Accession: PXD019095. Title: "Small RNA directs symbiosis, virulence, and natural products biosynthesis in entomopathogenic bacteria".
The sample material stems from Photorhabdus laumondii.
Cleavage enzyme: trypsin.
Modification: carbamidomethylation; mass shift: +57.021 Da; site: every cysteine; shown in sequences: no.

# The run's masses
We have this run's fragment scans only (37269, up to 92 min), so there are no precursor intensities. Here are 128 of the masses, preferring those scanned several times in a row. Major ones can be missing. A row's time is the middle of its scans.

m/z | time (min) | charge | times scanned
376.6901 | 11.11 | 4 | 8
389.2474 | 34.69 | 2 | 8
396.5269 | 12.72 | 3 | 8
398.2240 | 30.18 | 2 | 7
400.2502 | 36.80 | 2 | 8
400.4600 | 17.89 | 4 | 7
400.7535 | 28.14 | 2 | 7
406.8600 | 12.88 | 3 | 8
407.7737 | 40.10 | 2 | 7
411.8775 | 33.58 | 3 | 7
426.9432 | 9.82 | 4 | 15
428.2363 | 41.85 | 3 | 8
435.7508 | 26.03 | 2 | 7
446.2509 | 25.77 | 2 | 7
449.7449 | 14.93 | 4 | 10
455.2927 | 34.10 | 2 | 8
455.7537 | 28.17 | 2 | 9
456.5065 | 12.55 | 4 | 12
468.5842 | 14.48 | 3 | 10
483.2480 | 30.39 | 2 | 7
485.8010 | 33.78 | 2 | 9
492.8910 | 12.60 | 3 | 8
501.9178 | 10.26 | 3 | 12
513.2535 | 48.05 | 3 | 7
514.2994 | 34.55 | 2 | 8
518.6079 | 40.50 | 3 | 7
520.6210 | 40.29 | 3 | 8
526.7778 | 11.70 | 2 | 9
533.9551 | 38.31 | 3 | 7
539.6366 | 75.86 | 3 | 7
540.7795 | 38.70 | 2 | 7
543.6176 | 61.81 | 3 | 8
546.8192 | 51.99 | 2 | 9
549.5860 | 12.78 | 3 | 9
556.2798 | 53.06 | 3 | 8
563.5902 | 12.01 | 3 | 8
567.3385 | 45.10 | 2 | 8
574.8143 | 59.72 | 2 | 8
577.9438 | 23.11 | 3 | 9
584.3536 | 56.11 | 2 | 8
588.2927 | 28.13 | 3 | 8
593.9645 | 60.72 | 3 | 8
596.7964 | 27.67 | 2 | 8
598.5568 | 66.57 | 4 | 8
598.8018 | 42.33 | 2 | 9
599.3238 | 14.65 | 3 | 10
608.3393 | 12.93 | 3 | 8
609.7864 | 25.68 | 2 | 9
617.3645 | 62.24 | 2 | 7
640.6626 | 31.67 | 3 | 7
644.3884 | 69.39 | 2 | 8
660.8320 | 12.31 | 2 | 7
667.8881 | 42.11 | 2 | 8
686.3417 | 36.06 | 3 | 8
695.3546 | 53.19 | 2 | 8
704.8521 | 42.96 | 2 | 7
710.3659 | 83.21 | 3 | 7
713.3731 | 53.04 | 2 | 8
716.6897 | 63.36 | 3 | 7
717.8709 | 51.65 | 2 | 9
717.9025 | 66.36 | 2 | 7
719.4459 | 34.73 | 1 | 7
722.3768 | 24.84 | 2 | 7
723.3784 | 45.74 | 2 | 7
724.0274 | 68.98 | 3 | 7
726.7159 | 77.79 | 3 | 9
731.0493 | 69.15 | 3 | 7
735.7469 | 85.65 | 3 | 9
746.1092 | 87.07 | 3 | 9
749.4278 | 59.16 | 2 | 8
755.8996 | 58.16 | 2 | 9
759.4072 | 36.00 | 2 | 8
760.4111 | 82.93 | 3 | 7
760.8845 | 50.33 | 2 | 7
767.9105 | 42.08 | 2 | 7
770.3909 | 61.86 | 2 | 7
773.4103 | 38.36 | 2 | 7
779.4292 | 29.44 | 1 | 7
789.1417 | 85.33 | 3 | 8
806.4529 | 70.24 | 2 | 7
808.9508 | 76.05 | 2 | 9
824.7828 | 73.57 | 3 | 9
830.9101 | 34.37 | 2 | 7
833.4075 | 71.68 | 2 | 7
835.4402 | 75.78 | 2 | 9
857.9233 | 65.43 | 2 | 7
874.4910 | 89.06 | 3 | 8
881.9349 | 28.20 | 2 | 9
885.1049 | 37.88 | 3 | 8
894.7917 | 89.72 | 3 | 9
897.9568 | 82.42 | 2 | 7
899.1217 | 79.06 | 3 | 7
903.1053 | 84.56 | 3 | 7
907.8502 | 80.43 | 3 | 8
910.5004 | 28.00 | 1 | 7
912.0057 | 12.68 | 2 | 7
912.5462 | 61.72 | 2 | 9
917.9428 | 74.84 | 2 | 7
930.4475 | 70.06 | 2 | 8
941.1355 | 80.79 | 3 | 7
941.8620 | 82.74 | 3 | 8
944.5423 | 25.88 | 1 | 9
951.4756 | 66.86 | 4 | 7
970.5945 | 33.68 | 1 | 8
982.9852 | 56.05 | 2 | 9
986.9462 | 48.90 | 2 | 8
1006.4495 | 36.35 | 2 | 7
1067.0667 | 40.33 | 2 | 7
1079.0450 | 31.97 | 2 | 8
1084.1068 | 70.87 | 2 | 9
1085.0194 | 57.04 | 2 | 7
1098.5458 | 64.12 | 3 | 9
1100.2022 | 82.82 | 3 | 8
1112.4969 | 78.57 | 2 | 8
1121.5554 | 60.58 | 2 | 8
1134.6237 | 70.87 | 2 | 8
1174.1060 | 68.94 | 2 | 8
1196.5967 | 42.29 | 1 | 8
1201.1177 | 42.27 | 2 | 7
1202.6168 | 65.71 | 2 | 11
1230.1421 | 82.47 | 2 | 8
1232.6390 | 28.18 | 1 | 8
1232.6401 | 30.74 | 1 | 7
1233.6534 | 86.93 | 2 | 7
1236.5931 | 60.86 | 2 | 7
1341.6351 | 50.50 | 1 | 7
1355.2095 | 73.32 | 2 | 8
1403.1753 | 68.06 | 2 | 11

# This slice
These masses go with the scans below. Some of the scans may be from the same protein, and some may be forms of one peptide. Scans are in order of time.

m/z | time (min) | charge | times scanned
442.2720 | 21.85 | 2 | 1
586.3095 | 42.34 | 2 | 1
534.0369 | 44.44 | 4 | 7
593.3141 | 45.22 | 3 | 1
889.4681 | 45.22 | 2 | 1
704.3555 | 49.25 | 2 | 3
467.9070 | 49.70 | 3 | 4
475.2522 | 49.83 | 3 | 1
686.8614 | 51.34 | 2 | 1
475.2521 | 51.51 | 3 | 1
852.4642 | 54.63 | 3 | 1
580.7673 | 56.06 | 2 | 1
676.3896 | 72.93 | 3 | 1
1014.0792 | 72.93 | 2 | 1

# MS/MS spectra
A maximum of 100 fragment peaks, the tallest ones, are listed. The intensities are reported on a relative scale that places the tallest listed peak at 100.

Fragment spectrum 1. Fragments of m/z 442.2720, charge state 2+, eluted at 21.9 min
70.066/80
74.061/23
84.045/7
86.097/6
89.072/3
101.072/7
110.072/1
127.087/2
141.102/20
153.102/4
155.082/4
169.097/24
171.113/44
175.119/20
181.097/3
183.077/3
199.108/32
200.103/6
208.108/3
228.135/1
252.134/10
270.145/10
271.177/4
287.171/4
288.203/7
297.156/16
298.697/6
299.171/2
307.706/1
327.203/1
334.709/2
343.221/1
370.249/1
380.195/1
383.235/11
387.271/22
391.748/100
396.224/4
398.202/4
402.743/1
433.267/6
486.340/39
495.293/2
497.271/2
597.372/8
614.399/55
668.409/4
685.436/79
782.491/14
Explained peaks: 175.12: y1, 288.20: y2, 387.27: y3, 486.34: y4, 614.40: y5, 307.71: y5++, 685.44: y6, 343.22: y6++, 782.49: y7, 391.75: y7++, 199.11: b2, 270.15: b3, 398.20: b4, 497.27: b5, 271.18: y2-NH3, 370.25: y3-NH3, 597.37: y5-NH3, 668.41: y6-NH3, 334.71: y6-NH3++, 383.24: y7-NH3++, 181.10: b2-H2O, 252.13: b3-H2O, 380.20: b4-H2O, 74.06: a1, 171.11: a2, 433.27: precursor-H2O++, 141.10: int. PA-CO, 169.10: int. PA, 200.10: int. AQ, 228.14: int. QV, 297.16: int. PAQ, 299.17: int. AQV, 327.20: int. QVV, 396.22: int. PAQV, 495.29: int. PAQVV, 70.07: Imm-P, 84.05: Imm-Q-NH3, 86.10: Imm-L/I, 101.07: Imm-Q
Rank 1: TPAQVVIR, probability 0.99
Source protein: 2,5-didehydrogluconate reductase DkgA (dkgA, A0A6L9JIA6)

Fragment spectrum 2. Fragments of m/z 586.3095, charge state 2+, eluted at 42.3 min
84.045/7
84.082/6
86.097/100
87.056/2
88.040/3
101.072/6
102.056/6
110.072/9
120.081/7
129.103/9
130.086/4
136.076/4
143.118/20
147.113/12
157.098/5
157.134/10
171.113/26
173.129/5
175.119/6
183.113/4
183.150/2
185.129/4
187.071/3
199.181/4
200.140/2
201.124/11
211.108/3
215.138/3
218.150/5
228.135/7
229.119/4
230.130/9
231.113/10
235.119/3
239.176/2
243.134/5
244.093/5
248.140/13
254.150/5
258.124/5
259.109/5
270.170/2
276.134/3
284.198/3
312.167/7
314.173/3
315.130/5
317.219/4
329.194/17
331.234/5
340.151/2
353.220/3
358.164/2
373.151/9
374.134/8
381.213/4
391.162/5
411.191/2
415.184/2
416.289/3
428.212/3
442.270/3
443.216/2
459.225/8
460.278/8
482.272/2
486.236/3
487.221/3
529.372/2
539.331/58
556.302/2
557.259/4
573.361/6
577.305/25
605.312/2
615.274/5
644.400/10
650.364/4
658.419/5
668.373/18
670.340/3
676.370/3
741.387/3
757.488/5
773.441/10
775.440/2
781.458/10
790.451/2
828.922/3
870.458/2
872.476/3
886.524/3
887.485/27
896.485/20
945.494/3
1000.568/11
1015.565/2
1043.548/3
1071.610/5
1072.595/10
Explained peaks: 175.12: y1, 329.19: y3, 539.33: y5, 270.17: y5++, 668.37: y6, 781.46: y7, 896.49: y8, 1043.55: y9, 276.13: b2, 391.16: b3, 312.17: y3-NH3, 650.36: y6-H2O, 258.12: b2-H2O, 259.11: b2-NH3, 373.15: b3-H2O, 374.13: b3-NH3, 486.24: b4-H2O, 487.22: b4-NH3, 615.27: b5-H2O, 101.07: a1, 248.14: a2, 577.31: precursor-H2O++, 201.12: int. DI-CO, 215.14: int. IE-CO, 229.12: int. DI, 243.13: int. IE, 340.15: int. DIE-H2O, 358.16: int. DIE, 84.05: Imm-E-H2O, 86.10: Imm-L/I, 88.04: Imm-D, 102.06: Imm-E, 120.08: Imm-F
Rank 1: QFDIEPLPGR, probability 0.99
Source protein: VOC family protein (GPY51_02700, A0A6L9JFL2)
Probable co-eluting peptide: VAINEAIELAK [z=2] - 147.11: y1, 171.11: b2, 218.15: y2, 284.20: b3, 331.23: y3, 460.28: y4, 573.36: y5, 644.40: y6, 773.44: y7, 887.49: y8, 1000.57: y9, 1071.61: y10

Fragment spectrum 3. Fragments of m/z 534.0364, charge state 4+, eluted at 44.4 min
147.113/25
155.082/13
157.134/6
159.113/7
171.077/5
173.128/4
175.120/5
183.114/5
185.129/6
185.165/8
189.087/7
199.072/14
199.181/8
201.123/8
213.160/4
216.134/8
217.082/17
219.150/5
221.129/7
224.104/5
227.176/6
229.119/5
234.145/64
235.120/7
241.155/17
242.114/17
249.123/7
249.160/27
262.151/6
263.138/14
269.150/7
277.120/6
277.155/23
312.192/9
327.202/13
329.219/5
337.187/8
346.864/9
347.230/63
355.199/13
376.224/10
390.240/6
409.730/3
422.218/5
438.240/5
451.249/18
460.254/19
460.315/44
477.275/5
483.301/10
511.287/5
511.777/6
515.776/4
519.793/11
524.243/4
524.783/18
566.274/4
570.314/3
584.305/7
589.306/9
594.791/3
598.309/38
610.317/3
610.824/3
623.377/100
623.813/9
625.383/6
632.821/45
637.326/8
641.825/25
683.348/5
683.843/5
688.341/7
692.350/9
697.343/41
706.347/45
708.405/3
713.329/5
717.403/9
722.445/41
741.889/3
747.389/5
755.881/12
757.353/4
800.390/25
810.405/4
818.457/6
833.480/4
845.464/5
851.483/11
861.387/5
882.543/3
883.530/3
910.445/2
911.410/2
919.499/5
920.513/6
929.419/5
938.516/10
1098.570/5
Explained peaks: none made
Rank 1: none found

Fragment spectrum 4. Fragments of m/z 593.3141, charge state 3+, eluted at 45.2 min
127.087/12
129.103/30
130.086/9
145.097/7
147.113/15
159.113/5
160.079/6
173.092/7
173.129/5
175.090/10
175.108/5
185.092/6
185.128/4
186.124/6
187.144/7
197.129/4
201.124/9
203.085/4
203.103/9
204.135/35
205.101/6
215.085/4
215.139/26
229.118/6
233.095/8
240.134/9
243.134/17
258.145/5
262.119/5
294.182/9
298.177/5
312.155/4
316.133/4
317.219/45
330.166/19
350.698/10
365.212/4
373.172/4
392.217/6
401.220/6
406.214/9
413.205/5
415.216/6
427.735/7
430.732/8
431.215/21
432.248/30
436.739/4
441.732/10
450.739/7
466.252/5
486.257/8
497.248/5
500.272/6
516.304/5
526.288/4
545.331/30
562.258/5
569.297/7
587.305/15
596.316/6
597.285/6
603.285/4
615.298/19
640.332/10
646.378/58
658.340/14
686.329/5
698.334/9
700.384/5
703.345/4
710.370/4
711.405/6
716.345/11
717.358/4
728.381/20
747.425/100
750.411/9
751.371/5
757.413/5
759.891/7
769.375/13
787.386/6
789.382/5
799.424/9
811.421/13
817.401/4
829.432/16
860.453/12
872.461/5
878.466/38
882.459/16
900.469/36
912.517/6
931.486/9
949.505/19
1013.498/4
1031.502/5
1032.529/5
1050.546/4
Explained peaks: 147.11: y1, 204.14: y2, 317.22: y3, 159.11: y3++, 432.25: y4, 545.33: y5, 646.38: y6, 747.43: y7, 878.47: y8, 949.51: y9, 1050.55: y10, 243.13: b2, 500.27: b4, 615.30: b5, 728.38: b6, 829.43: b7, 415.22: b7++, 900.47: b8, 450.74: b8++, 1031.50: b9, 129.10: y1-H2O, 130.09: y1-NH3, 186.12: y2-H2O, 365.21: y7-H2O++, 860.45: y8-H2O, 430.73: y8-H2O++, 931.49: y9-H2O, 466.25: y9-H2O++, 759.89: y14-NH3++, 597.29: b5-H2O, 710.37: b6-H2O, 811.42: b7-H2O, 406.21: b7-H2O++, 882.46: b8-H2O, 441.73: b8-H2O++, 1013.50: b9-H2O, 215.14: a2, 700.38: a6, 587.31: precursor-H2O+++, 145.10: int. TA-CO, 173.09: int. TA, 175.09: int. AM-CO, 175.11: int. TT-CO, 185.09: int. TT-H2O, 201.12: int. DL-CO, 203.09: int. AM, 203.10: int. TT, 205.10: int. MT-CO, 215.09: int. MT-H2O, 229.12: int. DL, 233.10: int. MT, 240.13: int. EK-H2O, 258.15: int. EK, 312.16: int. DLT-H2O, 330.17: int. DLT, 373.17: int. KED, 431.22: int. TTLD, 486.26: int. KEDL
Rank 1: LEKEDLTAMTTLDIGK, probability 0.99
Source protein: 2,5-didehydrogluconate reductase DkgA (dkgA, A0A6L9JIA6)

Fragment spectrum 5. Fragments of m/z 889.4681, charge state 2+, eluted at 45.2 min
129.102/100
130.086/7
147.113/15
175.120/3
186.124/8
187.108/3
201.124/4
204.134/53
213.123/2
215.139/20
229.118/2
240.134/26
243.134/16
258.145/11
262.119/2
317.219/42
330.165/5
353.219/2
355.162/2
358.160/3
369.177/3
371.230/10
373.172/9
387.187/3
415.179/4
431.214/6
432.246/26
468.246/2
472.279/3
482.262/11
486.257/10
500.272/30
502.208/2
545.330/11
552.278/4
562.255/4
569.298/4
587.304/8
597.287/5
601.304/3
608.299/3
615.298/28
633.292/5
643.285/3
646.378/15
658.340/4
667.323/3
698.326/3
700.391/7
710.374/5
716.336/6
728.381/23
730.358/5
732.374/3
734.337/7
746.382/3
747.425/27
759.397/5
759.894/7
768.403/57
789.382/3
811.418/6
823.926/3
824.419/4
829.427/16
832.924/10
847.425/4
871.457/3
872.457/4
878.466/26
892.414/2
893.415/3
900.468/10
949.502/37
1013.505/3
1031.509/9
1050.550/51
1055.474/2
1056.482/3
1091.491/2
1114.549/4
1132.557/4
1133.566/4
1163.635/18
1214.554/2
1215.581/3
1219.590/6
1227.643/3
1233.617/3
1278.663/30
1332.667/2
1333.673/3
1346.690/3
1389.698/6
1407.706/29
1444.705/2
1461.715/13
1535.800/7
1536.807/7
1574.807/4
The same neutral mass as scan 4, at another charge and at about the same time. Shared peaks include scan 4's y3, y4, y5, y6, y7, y8, y9 and y10.
Explained peaks: 147.11: y1, 204.13: y2, 317.22: y3, 432.25: y4, 545.33: y5, 646.38: y6, 747.43: y7, 878.47: y8, 949.50: y9, 1050.55: y10, 1163.64: y11, 1278.66: y12, 1407.71: y13, 1535.80: y14, 768.40: y14++, 832.92: y15++, 243.13: b2, 371.23: b3, 500.27: b4, 615.30: b5, 728.38: b6, 829.43: b7, 900.47: b8, 1031.51: b9, 1132.56: b10, 1346.69: b12, 1461.72: b13, 1574.81: b14, 129.10: y1-H2O, 130.09: y1-NH3, 186.12: y2-H2O, 187.11: y2-NH3, 1389.70: y13-H2O, 759.40: y14-H2O++, 759.89: y14-NH3++, 823.93: y15-H2O++, 824.42: y15-NH3++, 353.22: b3-H2O, 482.26: b4-H2O, 597.29: b5-H2O, 710.37: b6-H2O, 811.42: b7-H2O, 1013.51: b9-H2O, 1114.55: b10-H2O, 608.30: b11-H2O++, 215.14: a2, 472.28: a4, 587.30: a5, 700.39: a6, 201.12: int. DL-CO, 229.12: int. DL, 240.13: int. EK-H2O, 258.15: int. EK, 330.17: int. DLT, 355.16: int. KED-H2O, 358.16: int. EDL, 369.18: int. EKE-H2O, 373.17: int. KED, 387.19: int. EKE, 431.21: int. TTLD, 486.26: int. KEDL, 502.21: int. EKED, 1133.57: b10 13C, 1536.81: y14 13C
Rank 1: LEKEDLTAMTTLDIGK, probability 0.99
Source protein: 2,5-didehydrogluconate reductase DkgA (dkgA, A0A6L9JIA6)

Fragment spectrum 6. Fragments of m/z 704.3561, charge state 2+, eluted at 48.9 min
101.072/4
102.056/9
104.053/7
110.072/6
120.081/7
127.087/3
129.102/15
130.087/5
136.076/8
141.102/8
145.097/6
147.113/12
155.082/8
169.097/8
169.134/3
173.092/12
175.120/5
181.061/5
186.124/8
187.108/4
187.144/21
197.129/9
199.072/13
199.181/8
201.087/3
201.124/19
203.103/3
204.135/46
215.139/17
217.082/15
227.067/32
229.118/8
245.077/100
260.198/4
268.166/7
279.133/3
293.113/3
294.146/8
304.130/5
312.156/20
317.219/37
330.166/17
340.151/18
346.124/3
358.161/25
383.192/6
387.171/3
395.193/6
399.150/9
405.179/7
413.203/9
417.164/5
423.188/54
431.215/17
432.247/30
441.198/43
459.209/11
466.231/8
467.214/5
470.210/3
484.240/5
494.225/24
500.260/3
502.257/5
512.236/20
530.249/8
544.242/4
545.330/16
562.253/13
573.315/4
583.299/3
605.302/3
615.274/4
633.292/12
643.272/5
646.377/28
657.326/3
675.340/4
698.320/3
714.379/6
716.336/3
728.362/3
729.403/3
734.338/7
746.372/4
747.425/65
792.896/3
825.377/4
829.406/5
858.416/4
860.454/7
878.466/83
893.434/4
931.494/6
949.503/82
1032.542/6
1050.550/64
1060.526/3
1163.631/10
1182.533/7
Against scan 4, this peptide measures about 370.22 Da lighter. Shared peaks include scan 4's y3, y4, y5, y6, y7, y8, y9 and y10. Moved by the same mass: scan 4's b5 to 245.08 (b2 here), b6 to 358.16 (b3 here), b7 to 459.21 (b4 here), b8 to 530.25 (b5 here).
Explained peaks: 147.11: y1, 204.14: y2, 317.22: y3, 432.25: y4, 545.33: y5, 646.38: y6, 747.43: y7, 878.47: y8, 949.50: y9, 1050.55: y10, 1163.63: y11, 245.08: b2, 358.16: b3, 459.21: b4, 530.25: b5, 129.10: y1-H2O, 130.09: y1-NH3, 186.12: y2-H2O, 187.11: y2-NH3, 860.45: y8-H2O, 931.49: y9-H2O, 1032.54: y10-H2O, 573.32: y11-H2O++, 227.07: b2-H2O, 340.15: b3-H2O, 441.20: b4-H2O, 512.24: b5-H2O, 643.27: b6-H2O, 102.06: a1, 217.08: a2, 330.17: a3, 431.22: a4, 502.26: a5, 145.10: int. TA-CO, 155.08: int. TA-H2O, 173.09: int. TA, 187.14: int. LT-CO, 197.13: int. LT-H2O, 201.12: int. DL-CO, 203.10: int. TT, 215.14: int. LT, 229.12: int. DL, 304.13: int. TAM, 405.18: int. TAMT, 104.05: Imm-M
Rank 1: EDLTAMTTLDIGK, probability 0.99
Source protein: 2,5-didehydrogluconate reductase DkgA (dkgA, A0A6L9JIA6)

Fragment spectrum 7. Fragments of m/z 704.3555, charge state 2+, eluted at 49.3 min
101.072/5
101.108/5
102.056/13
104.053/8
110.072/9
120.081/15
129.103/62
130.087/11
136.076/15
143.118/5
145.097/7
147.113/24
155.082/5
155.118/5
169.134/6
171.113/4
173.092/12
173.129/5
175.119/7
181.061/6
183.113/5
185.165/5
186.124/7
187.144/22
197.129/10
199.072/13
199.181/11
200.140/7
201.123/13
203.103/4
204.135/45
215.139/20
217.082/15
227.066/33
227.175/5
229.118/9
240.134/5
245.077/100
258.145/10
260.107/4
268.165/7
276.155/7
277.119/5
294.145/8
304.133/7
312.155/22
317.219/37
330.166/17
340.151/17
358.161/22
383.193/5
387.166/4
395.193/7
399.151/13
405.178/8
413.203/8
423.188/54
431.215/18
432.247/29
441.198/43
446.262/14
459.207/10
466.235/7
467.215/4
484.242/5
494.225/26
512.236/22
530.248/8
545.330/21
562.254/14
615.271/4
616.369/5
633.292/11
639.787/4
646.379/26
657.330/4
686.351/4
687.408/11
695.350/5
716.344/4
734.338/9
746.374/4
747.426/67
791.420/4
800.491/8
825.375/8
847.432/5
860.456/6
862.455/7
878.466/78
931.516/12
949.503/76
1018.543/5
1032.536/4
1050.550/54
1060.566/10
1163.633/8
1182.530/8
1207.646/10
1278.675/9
The same precursor as scan 6 and at about the same time. Shared peaks include scan 6's y4, y5, y6, y7, y8, y9, y10 and y11.
Explained peaks: 147.11: y1, 204.14: y2, 317.22: y3, 432.25: y4, 545.33: y5, 646.38: y6, 747.43: y7, 878.47: y8, 949.50: y9, 1050.55: y10, 1163.63: y11, 245.08: b2, 358.16: b3, 459.21: b4, 530.25: b5, 129.10: y1-H2O, 130.09: y1-NH3, 186.12: y2-H2O, 860.46: y8-H2O, 1032.54: y10-H2O, 227.07: b2-H2O, 340.15: b3-H2O, 441.20: b4-H2O, 512.24: b5-H2O, 102.06: a1, 217.08: a2, 330.17: a3, 431.22: a4, 695.35: precursor-H2O++, 143.12: int. IG-CO, 145.10: int. TA-CO, 155.08: int. TA-H2O, 171.11: int. IG, 173.09: int. TA, 187.14: int. LT-CO, 197.13: int. LT-H2O, 201.12: int. DL-CO, 203.10: int. TT, 215.14: int. LT, 229.12: int. DL, 304.13: int. TAM, 405.18: int. TAMT, 101.11: Imm-K, 104.05: Imm-M
Rank 1: EDLTAMTTLDIGK, probability 0.99
Source protein: 2,5-didehydrogluconate reductase DkgA (dkgA, A0A6L9JIA6)

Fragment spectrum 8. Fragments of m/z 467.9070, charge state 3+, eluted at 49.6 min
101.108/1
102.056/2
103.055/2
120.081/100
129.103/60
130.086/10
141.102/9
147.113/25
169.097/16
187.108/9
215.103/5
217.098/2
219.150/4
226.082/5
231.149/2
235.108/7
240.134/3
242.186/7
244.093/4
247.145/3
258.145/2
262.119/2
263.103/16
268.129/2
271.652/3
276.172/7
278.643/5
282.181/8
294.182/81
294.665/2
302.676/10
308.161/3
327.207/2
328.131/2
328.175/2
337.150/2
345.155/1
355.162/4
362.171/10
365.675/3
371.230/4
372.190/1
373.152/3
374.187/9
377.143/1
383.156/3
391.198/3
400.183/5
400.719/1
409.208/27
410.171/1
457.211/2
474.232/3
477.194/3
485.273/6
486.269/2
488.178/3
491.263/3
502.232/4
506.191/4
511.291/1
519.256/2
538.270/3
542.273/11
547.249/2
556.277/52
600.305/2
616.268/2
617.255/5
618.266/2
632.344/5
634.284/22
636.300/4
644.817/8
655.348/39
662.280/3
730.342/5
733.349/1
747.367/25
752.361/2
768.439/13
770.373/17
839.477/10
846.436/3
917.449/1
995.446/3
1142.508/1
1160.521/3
Explained peaks: 147.11: y1, 294.18: y2, 409.21: y3, 556.28: y4, 278.64: y4++, 655.35: y5, 328.18: y5++, 770.37: y6, 917.45: y7, 1160.52: y9, 644.82: y10++, 242.19: b2, 371.23: b3, 485.27: b4, 632.34: b5, 747.37: b6, 374.19: b6++, 846.44: b7, 129.10: y1-H2O, 130.09: y1-NH3, 276.17: y2-H2O, 391.20: y3-H2O, 538.27: y4-H2O, 752.36: y6-H2O, 1142.51: y9-H2O, 636.30: y10-NH3++, 308.16: b5-NH3++, 730.34: b6-NH3, 365.68: b6-NH3++, 187.11: int. DV-CO, 215.10: int. DV, 219.15: int. VF-CO, 226.08: int. EN-H2O, 235.11: int. FD-CO, 240.13: int. KE-H2O, 244.09: int. EN, 247.15: int. VF, 258.15: int. KE, 262.12: int. NF, 263.10: int. FD, 362.17: int. FDV, 372.19: int. KEN, 377.14: int. NFD, 410.17: int. FDF, 477.19: int. DVFD, 506.19: int. ENFD, 519.26: int. KENF, 101.11: Imm-K, 102.06: Imm-E, 120.08: Imm-F, 486.27: b4 13C
Rank 1: IKENFDVFDFK, probability 0.99
Source protein: 2,5-didehydrogluconate reductase DkgA (dkgA, A0A6L9JIA6)

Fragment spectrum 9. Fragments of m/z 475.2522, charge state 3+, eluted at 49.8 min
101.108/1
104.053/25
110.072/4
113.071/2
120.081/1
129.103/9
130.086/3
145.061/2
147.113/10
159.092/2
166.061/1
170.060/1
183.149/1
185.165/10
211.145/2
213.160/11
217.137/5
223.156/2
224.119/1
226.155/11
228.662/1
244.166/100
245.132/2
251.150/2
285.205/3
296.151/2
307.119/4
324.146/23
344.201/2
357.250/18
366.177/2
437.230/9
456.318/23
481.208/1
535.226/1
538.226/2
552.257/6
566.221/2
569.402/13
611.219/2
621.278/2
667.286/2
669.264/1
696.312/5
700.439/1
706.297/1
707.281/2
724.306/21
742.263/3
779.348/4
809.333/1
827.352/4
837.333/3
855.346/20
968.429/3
Explained peaks: 147.11: y1, 244.17: y2, 357.25: y3, 456.32: y4, 228.66: y4++, 569.40: y5, 285.21: y5++, 700.44: y6, 324.15: b2, 437.23: b3, 552.26: b4, 667.29: b5, 724.31: b6, 855.35: b7, 968.43: b8, 129.10: y1-H2O, 130.09: y1-NH3, 226.16: y2-H2O, 706.30: b6-H2O, 707.28: b6-NH3, 837.33: b7-H2O, 296.15: a2, 696.31: a6, 827.35: a7, 183.15: int. IP-CO, 185.17: int. IV-CO, 211.15: int. IP, 213.16: int. IV, 217.14: int. MI-CO, 223.16: int. HI-CO, 245.13: int. MI, 251.15: int. HI, 344.20: int. MIV, 366.18: int. HID, 481.21: int. HIDN(+0.98), 101.11: Imm-K, 104.05: Imm-M, 110.07: Imm-H, 159.09: Imm-W
Rank 1: WHIDN(+0.98)GMIVIPK, probability 0.98
Source protein: 2,5-didehydrogluconate reductase DkgA (dkgA, A0A6L9JIA6)

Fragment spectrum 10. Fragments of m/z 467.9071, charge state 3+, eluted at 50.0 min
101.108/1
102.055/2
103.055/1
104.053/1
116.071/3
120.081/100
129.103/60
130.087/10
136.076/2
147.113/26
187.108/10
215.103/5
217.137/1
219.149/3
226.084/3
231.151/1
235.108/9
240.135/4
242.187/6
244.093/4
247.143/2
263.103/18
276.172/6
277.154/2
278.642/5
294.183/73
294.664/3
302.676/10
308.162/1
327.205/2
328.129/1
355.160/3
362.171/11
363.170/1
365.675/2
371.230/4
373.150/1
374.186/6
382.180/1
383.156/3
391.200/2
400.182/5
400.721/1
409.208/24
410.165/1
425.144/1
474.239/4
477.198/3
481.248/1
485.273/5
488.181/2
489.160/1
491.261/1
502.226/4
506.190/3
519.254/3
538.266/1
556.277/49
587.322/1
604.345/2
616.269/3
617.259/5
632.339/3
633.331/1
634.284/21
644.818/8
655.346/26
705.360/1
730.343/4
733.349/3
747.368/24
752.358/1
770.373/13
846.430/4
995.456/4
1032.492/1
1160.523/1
The same precursor as scan 8 and at about the same time. Shared peaks include scan 8's y2, y3, y4, y4++, y5, y6, y9 and y10++.
Explained peaks: 147.11: y1, 294.18: y2, 409.21: y3, 556.28: y4, 278.64: y4++, 655.35: y5, 770.37: y6, 1160.52: y9, 644.82: y10++, 242.19: b2, 371.23: b3, 485.27: b4, 632.34: b5, 747.37: b6, 374.19: b6++, 846.43: b7, 129.10: y1-H2O, 130.09: y1-NH3, 276.17: y2-H2O, 277.15: y2-NH3, 391.20: y3-H2O, 538.27: y4-H2O, 752.36: y6-H2O, 308.16: b5-NH3++, 730.34: b6-NH3, 365.68: b6-NH3++, 604.35: a5, 187.11: int. DV-CO, 215.10: int. DV, 219.15: int. VF-CO, 226.08: int. EN-H2O, 235.11: int. FD-CO, 244.09: int. EN, 247.14: int. VF, 263.10: int. FD, 362.17: int. FDV, 410.17: int. FDF, 477.20: int. DVFD, 506.19: int. ENFD, 519.25: int. KENF, 101.11: Imm-K, 102.06: Imm-E, 120.08: Imm-F, 363.17: int. FDV 13C, 633.33: b5 13C
Rank 1: IKENFDVFDFK, probability 0.99
Source protein: 2,5-didehydrogluconate reductase DkgA (dkgA, A0A6L9JIA6)

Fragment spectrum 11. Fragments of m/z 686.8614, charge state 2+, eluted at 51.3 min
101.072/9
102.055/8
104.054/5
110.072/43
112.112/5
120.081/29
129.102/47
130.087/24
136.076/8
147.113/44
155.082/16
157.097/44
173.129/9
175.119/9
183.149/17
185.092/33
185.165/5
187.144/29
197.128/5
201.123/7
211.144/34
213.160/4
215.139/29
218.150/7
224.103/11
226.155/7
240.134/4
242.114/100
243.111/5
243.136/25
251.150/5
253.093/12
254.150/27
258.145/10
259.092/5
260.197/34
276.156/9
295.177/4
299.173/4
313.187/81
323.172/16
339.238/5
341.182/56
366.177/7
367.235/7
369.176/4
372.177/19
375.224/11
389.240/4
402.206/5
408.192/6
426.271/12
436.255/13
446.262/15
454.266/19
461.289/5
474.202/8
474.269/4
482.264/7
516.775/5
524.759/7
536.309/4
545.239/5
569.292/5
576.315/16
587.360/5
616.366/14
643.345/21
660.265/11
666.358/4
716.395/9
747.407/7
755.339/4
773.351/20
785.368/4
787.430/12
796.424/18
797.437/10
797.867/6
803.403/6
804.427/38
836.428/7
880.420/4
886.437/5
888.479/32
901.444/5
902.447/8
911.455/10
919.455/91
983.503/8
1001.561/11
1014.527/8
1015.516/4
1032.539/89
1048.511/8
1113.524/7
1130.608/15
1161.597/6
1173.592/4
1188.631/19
Explained peaks: 147.11: y1, 260.20: y2, 375.22: y3, 446.26: y4, 616.37: y6, 747.41: y7, 804.43: y8, 919.46: y9, 1032.54: y10, 516.78: y10++, 1188.63: y12, 643.35: y13++, 185.09: b2, 242.11: b3, 341.18: b4, 454.27: b5, 569.29: b6, 1113.52: b12, 129.10: y1-H2O, 130.09: y1-NH3, 901.44: y9-H2O, 1014.53: y10-H2O, 1015.52: y10-NH3, 224.10: b3-H2O, 323.17: b4-H2O, 436.26: b5-H2O, 157.10: a2, 313.19: a4, 426.27: a5, 155.08: int. PG, 185.17: int. VL-CO, 213.16: int. VL, 254.15: int. PGV, 367.24: int. PGVL, 482.26: int. PGVLN(+0.98), 104.05: Imm-M
Rank 1: SPGVLN(+0.98)GMGLADLK, probability 0.99
Source protein: VOC family protein (GPY51_02700, A0A6L9JFL2)

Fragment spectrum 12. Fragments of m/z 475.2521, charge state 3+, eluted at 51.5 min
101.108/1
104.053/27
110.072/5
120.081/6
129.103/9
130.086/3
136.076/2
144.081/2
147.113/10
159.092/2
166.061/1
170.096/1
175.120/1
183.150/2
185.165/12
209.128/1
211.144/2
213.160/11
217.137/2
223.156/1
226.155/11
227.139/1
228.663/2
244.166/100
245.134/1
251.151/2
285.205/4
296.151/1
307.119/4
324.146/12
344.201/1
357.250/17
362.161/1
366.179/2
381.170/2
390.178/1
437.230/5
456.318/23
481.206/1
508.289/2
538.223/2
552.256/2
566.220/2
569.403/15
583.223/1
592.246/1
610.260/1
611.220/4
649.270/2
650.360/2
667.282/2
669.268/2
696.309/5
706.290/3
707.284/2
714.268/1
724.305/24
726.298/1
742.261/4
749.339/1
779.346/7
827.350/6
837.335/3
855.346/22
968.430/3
Same precursor as scan 9, but 2 min later. Shared peaks include that scan's b8, y1, y2, y3, y4, y4++, y5 and y5++.
Explained peaks: 147.11: y1, 244.17: y2, 357.25: y3, 456.32: y4, 228.66: y4++, 569.40: y5, 285.21: y5++, 324.15: b2, 437.23: b3, 552.26: b4, 667.28: b5, 724.31: b6, 855.35: b7, 968.43: b8, 129.10: y1-H2O, 130.09: y1-NH3, 226.16: y2-H2O, 227.14: y2-NH3, 649.27: b5-H2O, 706.29: b6-H2O, 707.28: b6-NH3, 837.34: b7-H2O, 296.15: a2, 696.31: a6, 827.35: a7, 183.15: int. IP-CO, 185.17: int. IV-CO, 211.14: int. IP, 213.16: int. IV, 217.14: int. MI-CO, 223.16: int. HI-CO, 245.13: int. MI, 251.15: int. HI, 344.20: int. MIV, 366.18: int. HID, 481.21: int. HIDN(+0.98), 101.11: Imm-K, 104.05: Imm-M, 110.07: Imm-H, 159.09: Imm-W
Rank 1: WHIDN(+0.98)GMIVIPK, probability 0.98
Source protein: 2,5-didehydrogluconate reductase DkgA (dkgA, A0A6L9JIA6)

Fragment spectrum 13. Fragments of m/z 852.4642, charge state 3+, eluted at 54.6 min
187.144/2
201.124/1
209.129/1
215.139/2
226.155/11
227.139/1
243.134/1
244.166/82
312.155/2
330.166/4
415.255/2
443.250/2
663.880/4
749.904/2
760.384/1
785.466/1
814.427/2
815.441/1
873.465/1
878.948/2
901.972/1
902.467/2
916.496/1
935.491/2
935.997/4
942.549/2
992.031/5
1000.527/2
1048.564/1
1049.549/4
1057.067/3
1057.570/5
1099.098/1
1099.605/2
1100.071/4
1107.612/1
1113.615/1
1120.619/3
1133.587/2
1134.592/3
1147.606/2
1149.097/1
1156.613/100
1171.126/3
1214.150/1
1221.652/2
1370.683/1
Explained peaks: 244.17: y2, 785.47: y13++, 936.00: y16++, 1000.53: y17++, 1057.07: y18++, 1113.62: y19++, 1171.13: y20++, 1221.65: y21++, 215.14: b2, 330.17: b3, 443.25: b4, 814.43: b7, 1370.68: b12, 901.97: b15++, 1099.10: b19++, 1156.61: b20++, 226.16: y2-H2O, 227.14: y2-NH3, 1048.56: y18-NH3++, 312.16: b3-H2O, 1147.61: b20-H2O++, 187.14: a2, 415.26: a4, 243.13: int. LE, 815.44: b7 13C, 902.47: b15++ 13C, 1057.57: y18++ 13C, 1099.61: b19++ 13C
Rank 1: LTDILEEGDRVEIYRPLLADPK, probability 0.99
Source protein: UPF0125 protein plu3376 (plu3376, Q7N1U3)

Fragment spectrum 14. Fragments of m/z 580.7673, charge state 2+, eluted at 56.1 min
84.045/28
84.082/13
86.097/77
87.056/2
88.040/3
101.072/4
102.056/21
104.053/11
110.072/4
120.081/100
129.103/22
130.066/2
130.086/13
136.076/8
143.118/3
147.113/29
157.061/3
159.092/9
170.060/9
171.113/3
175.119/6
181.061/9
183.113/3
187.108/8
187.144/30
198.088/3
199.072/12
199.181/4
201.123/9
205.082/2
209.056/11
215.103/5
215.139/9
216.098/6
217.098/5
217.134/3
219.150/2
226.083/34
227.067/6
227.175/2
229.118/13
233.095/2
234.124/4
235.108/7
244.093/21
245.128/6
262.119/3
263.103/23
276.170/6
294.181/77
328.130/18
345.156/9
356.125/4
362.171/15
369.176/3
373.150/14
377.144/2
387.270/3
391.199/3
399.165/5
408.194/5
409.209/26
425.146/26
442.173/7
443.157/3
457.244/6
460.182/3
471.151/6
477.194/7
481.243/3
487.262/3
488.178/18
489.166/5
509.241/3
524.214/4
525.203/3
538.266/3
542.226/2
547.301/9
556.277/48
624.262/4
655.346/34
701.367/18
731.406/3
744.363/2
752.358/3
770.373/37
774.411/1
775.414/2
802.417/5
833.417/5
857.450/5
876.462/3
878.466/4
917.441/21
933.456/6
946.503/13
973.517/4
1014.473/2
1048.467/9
Relative to scan 8, the neutral mass is about 241.18 Da lighter. Recurring here: that scan's y1, y2, y3, y4, y5, y6 and y7. Shifted by that mass: scan 8's b4 to 244.09 (b2 here).
Explained peaks: 147.11: y1, 294.18: y2, 409.21: y3, 556.28: y4, 655.35: y5, 770.37: y6, 917.44: y7, 244.09: b2, 129.10: y1-H2O, 130.09: y1-NH3, 276.17: y2-H2O, 391.20: y3-H2O, 538.27: y4-H2O, 752.36: y6-H2O, 226.08: b2-H2O, 227.07: b2-NH3, 373.15: b3-H2O, 488.18: b4-H2O, 489.17: b4-NH3, 102.06: a1, 216.10: a2, 187.11: int. DV-CO, 215.10: int. DV, 234.12: int. NF-CO, 235.11: int. FD-CO, 262.12: int. NF, 263.10: int. FD, 362.17: int. FDV, 377.14: int. NFD, 477.19: int. DVFD, 509.24: int. FDVF, 84.05: Imm-E-H2O, 84.08: Imm-K-NH3, 87.06: Imm-N, 88.04: Imm-D, 120.08: Imm-F
Rank 1: ENFDVFDFK, probability 0.99
Source protein: 2,5-didehydrogluconate reductase DkgA (dkgA, A0A6L9JIA6)

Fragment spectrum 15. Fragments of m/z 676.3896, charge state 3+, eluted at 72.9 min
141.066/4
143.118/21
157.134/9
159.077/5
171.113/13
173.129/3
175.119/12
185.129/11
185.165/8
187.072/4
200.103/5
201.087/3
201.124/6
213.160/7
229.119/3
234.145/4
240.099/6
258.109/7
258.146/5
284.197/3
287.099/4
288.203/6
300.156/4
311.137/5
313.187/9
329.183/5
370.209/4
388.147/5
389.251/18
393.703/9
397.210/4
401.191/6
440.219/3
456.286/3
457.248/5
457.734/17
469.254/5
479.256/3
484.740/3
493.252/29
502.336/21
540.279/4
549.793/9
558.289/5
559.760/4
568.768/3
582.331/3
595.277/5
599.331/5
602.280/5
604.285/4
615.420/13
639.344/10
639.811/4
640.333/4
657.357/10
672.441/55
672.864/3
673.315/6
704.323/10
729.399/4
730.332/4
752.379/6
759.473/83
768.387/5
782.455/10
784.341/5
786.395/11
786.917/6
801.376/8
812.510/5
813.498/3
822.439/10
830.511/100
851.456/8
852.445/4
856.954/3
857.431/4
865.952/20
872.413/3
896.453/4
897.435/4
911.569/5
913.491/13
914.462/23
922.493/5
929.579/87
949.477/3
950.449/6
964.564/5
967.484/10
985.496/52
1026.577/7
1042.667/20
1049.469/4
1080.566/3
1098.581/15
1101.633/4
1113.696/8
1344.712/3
Explained peaks: 175.12: y1, 288.20: y2, 389.25: y3, 502.34: y4, 615.42: y5, 672.44: y6, 759.47: y7, 830.51: y8, 929.58: y9, 1042.67: y10, 1113.70: y11, 185.13: b2, 313.19: b3, 370.21: b4, 558.29: b6, 657.36: b7, 786.40: b8, 914.46: b9, 985.50: b10, 1098.58: b11, 911.57: y9-H2O, 456.29: y9-H2O++, 440.22: b5-NH3, 540.28: b6-H2O, 639.34: b7-H2O, 640.33: b7-NH3, 768.39: b8-H2O, 896.45: b9-H2O, 897.44: b9-NH3, 967.48: b10-H2O, 1080.57: b11-H2O, 157.13: a2, 141.07: int. AS-H2O, 159.08: int. AS, 173.13: int. TV-CO, 185.17: int. IV-CO, 200.10: int. AQ, 201.12: int. TV, 213.16: int. IV, 229.12: int. VE, 240.10: int. EQ-H2O, 258.11: int. EQ, 258.15: int. VAS, 284.20: int. AIV, 329.18: int. ASGL
Rank 1: LAQGSTVEQAIVASGLLTLR, probability 0.99
Source protein: UPF0125 protein plu3376 (plu3376, Q7N1U3)
Probable co-eluting peptide: GIPTGIHEEEGVSAAEVIMTVLHAGGK [z=4] - 171.11: b2, 469.25: y5, 582.33: y6, 782.46: y8, 913.49: y9, 1026.58: y10

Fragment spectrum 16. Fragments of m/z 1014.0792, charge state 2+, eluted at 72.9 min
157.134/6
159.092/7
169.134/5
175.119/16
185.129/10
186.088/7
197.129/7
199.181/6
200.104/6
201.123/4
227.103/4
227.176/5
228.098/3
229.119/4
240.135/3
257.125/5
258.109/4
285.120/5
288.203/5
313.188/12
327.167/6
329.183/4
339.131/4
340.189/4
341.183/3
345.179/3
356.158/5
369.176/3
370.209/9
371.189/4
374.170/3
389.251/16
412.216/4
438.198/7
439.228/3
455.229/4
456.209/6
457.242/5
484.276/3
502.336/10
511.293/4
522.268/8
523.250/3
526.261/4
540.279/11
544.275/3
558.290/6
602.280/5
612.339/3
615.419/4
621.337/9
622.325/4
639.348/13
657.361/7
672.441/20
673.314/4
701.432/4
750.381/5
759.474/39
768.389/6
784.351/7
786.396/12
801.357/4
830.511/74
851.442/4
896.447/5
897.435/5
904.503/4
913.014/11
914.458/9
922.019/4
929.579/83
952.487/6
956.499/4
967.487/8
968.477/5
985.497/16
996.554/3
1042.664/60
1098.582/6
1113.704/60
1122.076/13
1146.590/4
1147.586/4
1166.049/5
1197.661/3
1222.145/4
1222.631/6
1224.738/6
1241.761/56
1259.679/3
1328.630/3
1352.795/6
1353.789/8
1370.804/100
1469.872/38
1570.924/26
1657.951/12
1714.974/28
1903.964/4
The same neutral mass as scan 15, at another charge and at about the same time. The peaks in common include scan 15's y4, y5, y6, y7, y8, y9, y10 and y11.
Explained peaks: 175.12: y1, 288.20: y2, 389.25: y3, 502.34: y4, 615.42: y5, 672.44: y6, 759.47: y7, 830.51: y8, 929.58: y9, 1042.66: y10, 1113.70: y11, 1241.76: y12, 1370.80: y13, 1469.87: y14, 1570.92: y15, 1657.95: y16, 1714.97: y17, 922.02: y18++, 185.13: b2, 313.19: b3, 370.21: b4, 457.24: b5, 558.29: b6, 657.36: b7, 786.40: b8, 914.46: b9, 985.50: b10, 1098.58: b11, 1197.66: b12, 1224.74: y12-NH3, 1352.80: y13-H2O, 1353.79: y13-NH3, 913.01: y18-H2O++, 439.23: b5-H2O, 540.28: b6-H2O, 639.35: b7-H2O, 768.39: b8-H2O, 896.45: b9-H2O, 897.44: b9-NH3, 967.49: b10-H2O, 968.48: b10-NH3, 157.13: a2, 186.09: int. QG, 199.18: int. LL-CO, 200.10: int. AQ, 201.12: int. TV, 227.18: int. LL, 229.12: int. VE, 257.13: int. AQG, 258.11: int. EQ, 329.18: int. ASGL, 345.18: int. GSTV, 374.17: int. QGST
Rank 1: LAQGSTVEQAIVASGLLTLR, probability 0.99
Source protein: UPF0125 protein plu3376 (plu3376, Q7N1U3)

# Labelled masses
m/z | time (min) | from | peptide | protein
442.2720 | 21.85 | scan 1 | TPAQVVIR | dkgA
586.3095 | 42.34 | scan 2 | QFDIEPLPGR | VOC family protein (A0A6L9JFL2)
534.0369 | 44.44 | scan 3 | unlabelled | -
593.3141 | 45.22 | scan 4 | LEKEDLTAMTTLDIGK | dkgA
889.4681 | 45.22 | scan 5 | LEKEDLTAMTTLDIGK | dkgA
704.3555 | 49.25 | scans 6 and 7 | EDLTAMTTLDIGK | dkgA
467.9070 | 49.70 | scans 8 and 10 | IKENFDVFDFK | dkgA
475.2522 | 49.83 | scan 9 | WHIDN(+0.98)GMIVIPK | dkgA
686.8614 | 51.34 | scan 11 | SPGVLN(+0.98)GMGLADLK | VOC family protein (A0A6L9JFL2)
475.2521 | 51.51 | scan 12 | WHIDN(+0.98)GMIVIPK | dkgA
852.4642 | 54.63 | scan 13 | LTDILEEGDRVEIYRPLLADPK | plu3376
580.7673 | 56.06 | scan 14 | ENFDVFDFK | dkgA
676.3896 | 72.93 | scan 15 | LAQGSTVEQAIVASGLLTLR | plu3376
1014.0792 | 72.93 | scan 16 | LAQGSTVEQAIVASGLLTLR | plu3376

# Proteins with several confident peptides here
- Scans 1, 4, 5, 6, 7, 8, 9, 10, 12 and 14: 6 peptides of 2,5-didehydrogluconate reductase DkgA (dkgA, A0A6L9JIA6). These scans cover residues 212-231 and 238-264 of its 292 residues.
- Scans 2 and 11: 2 peptides of VOC family protein (GPY51_02700, A0A6L9JFL2). These scans cover residues 84-93 and 118-131 of its 154 residues.
- Scans 13, 15 and 16: 2 peptides of UPF0125 protein plu3376 (plu3376, Q7N1U3). These scans cover residues 23-42 and 61-82 of its 97 residues.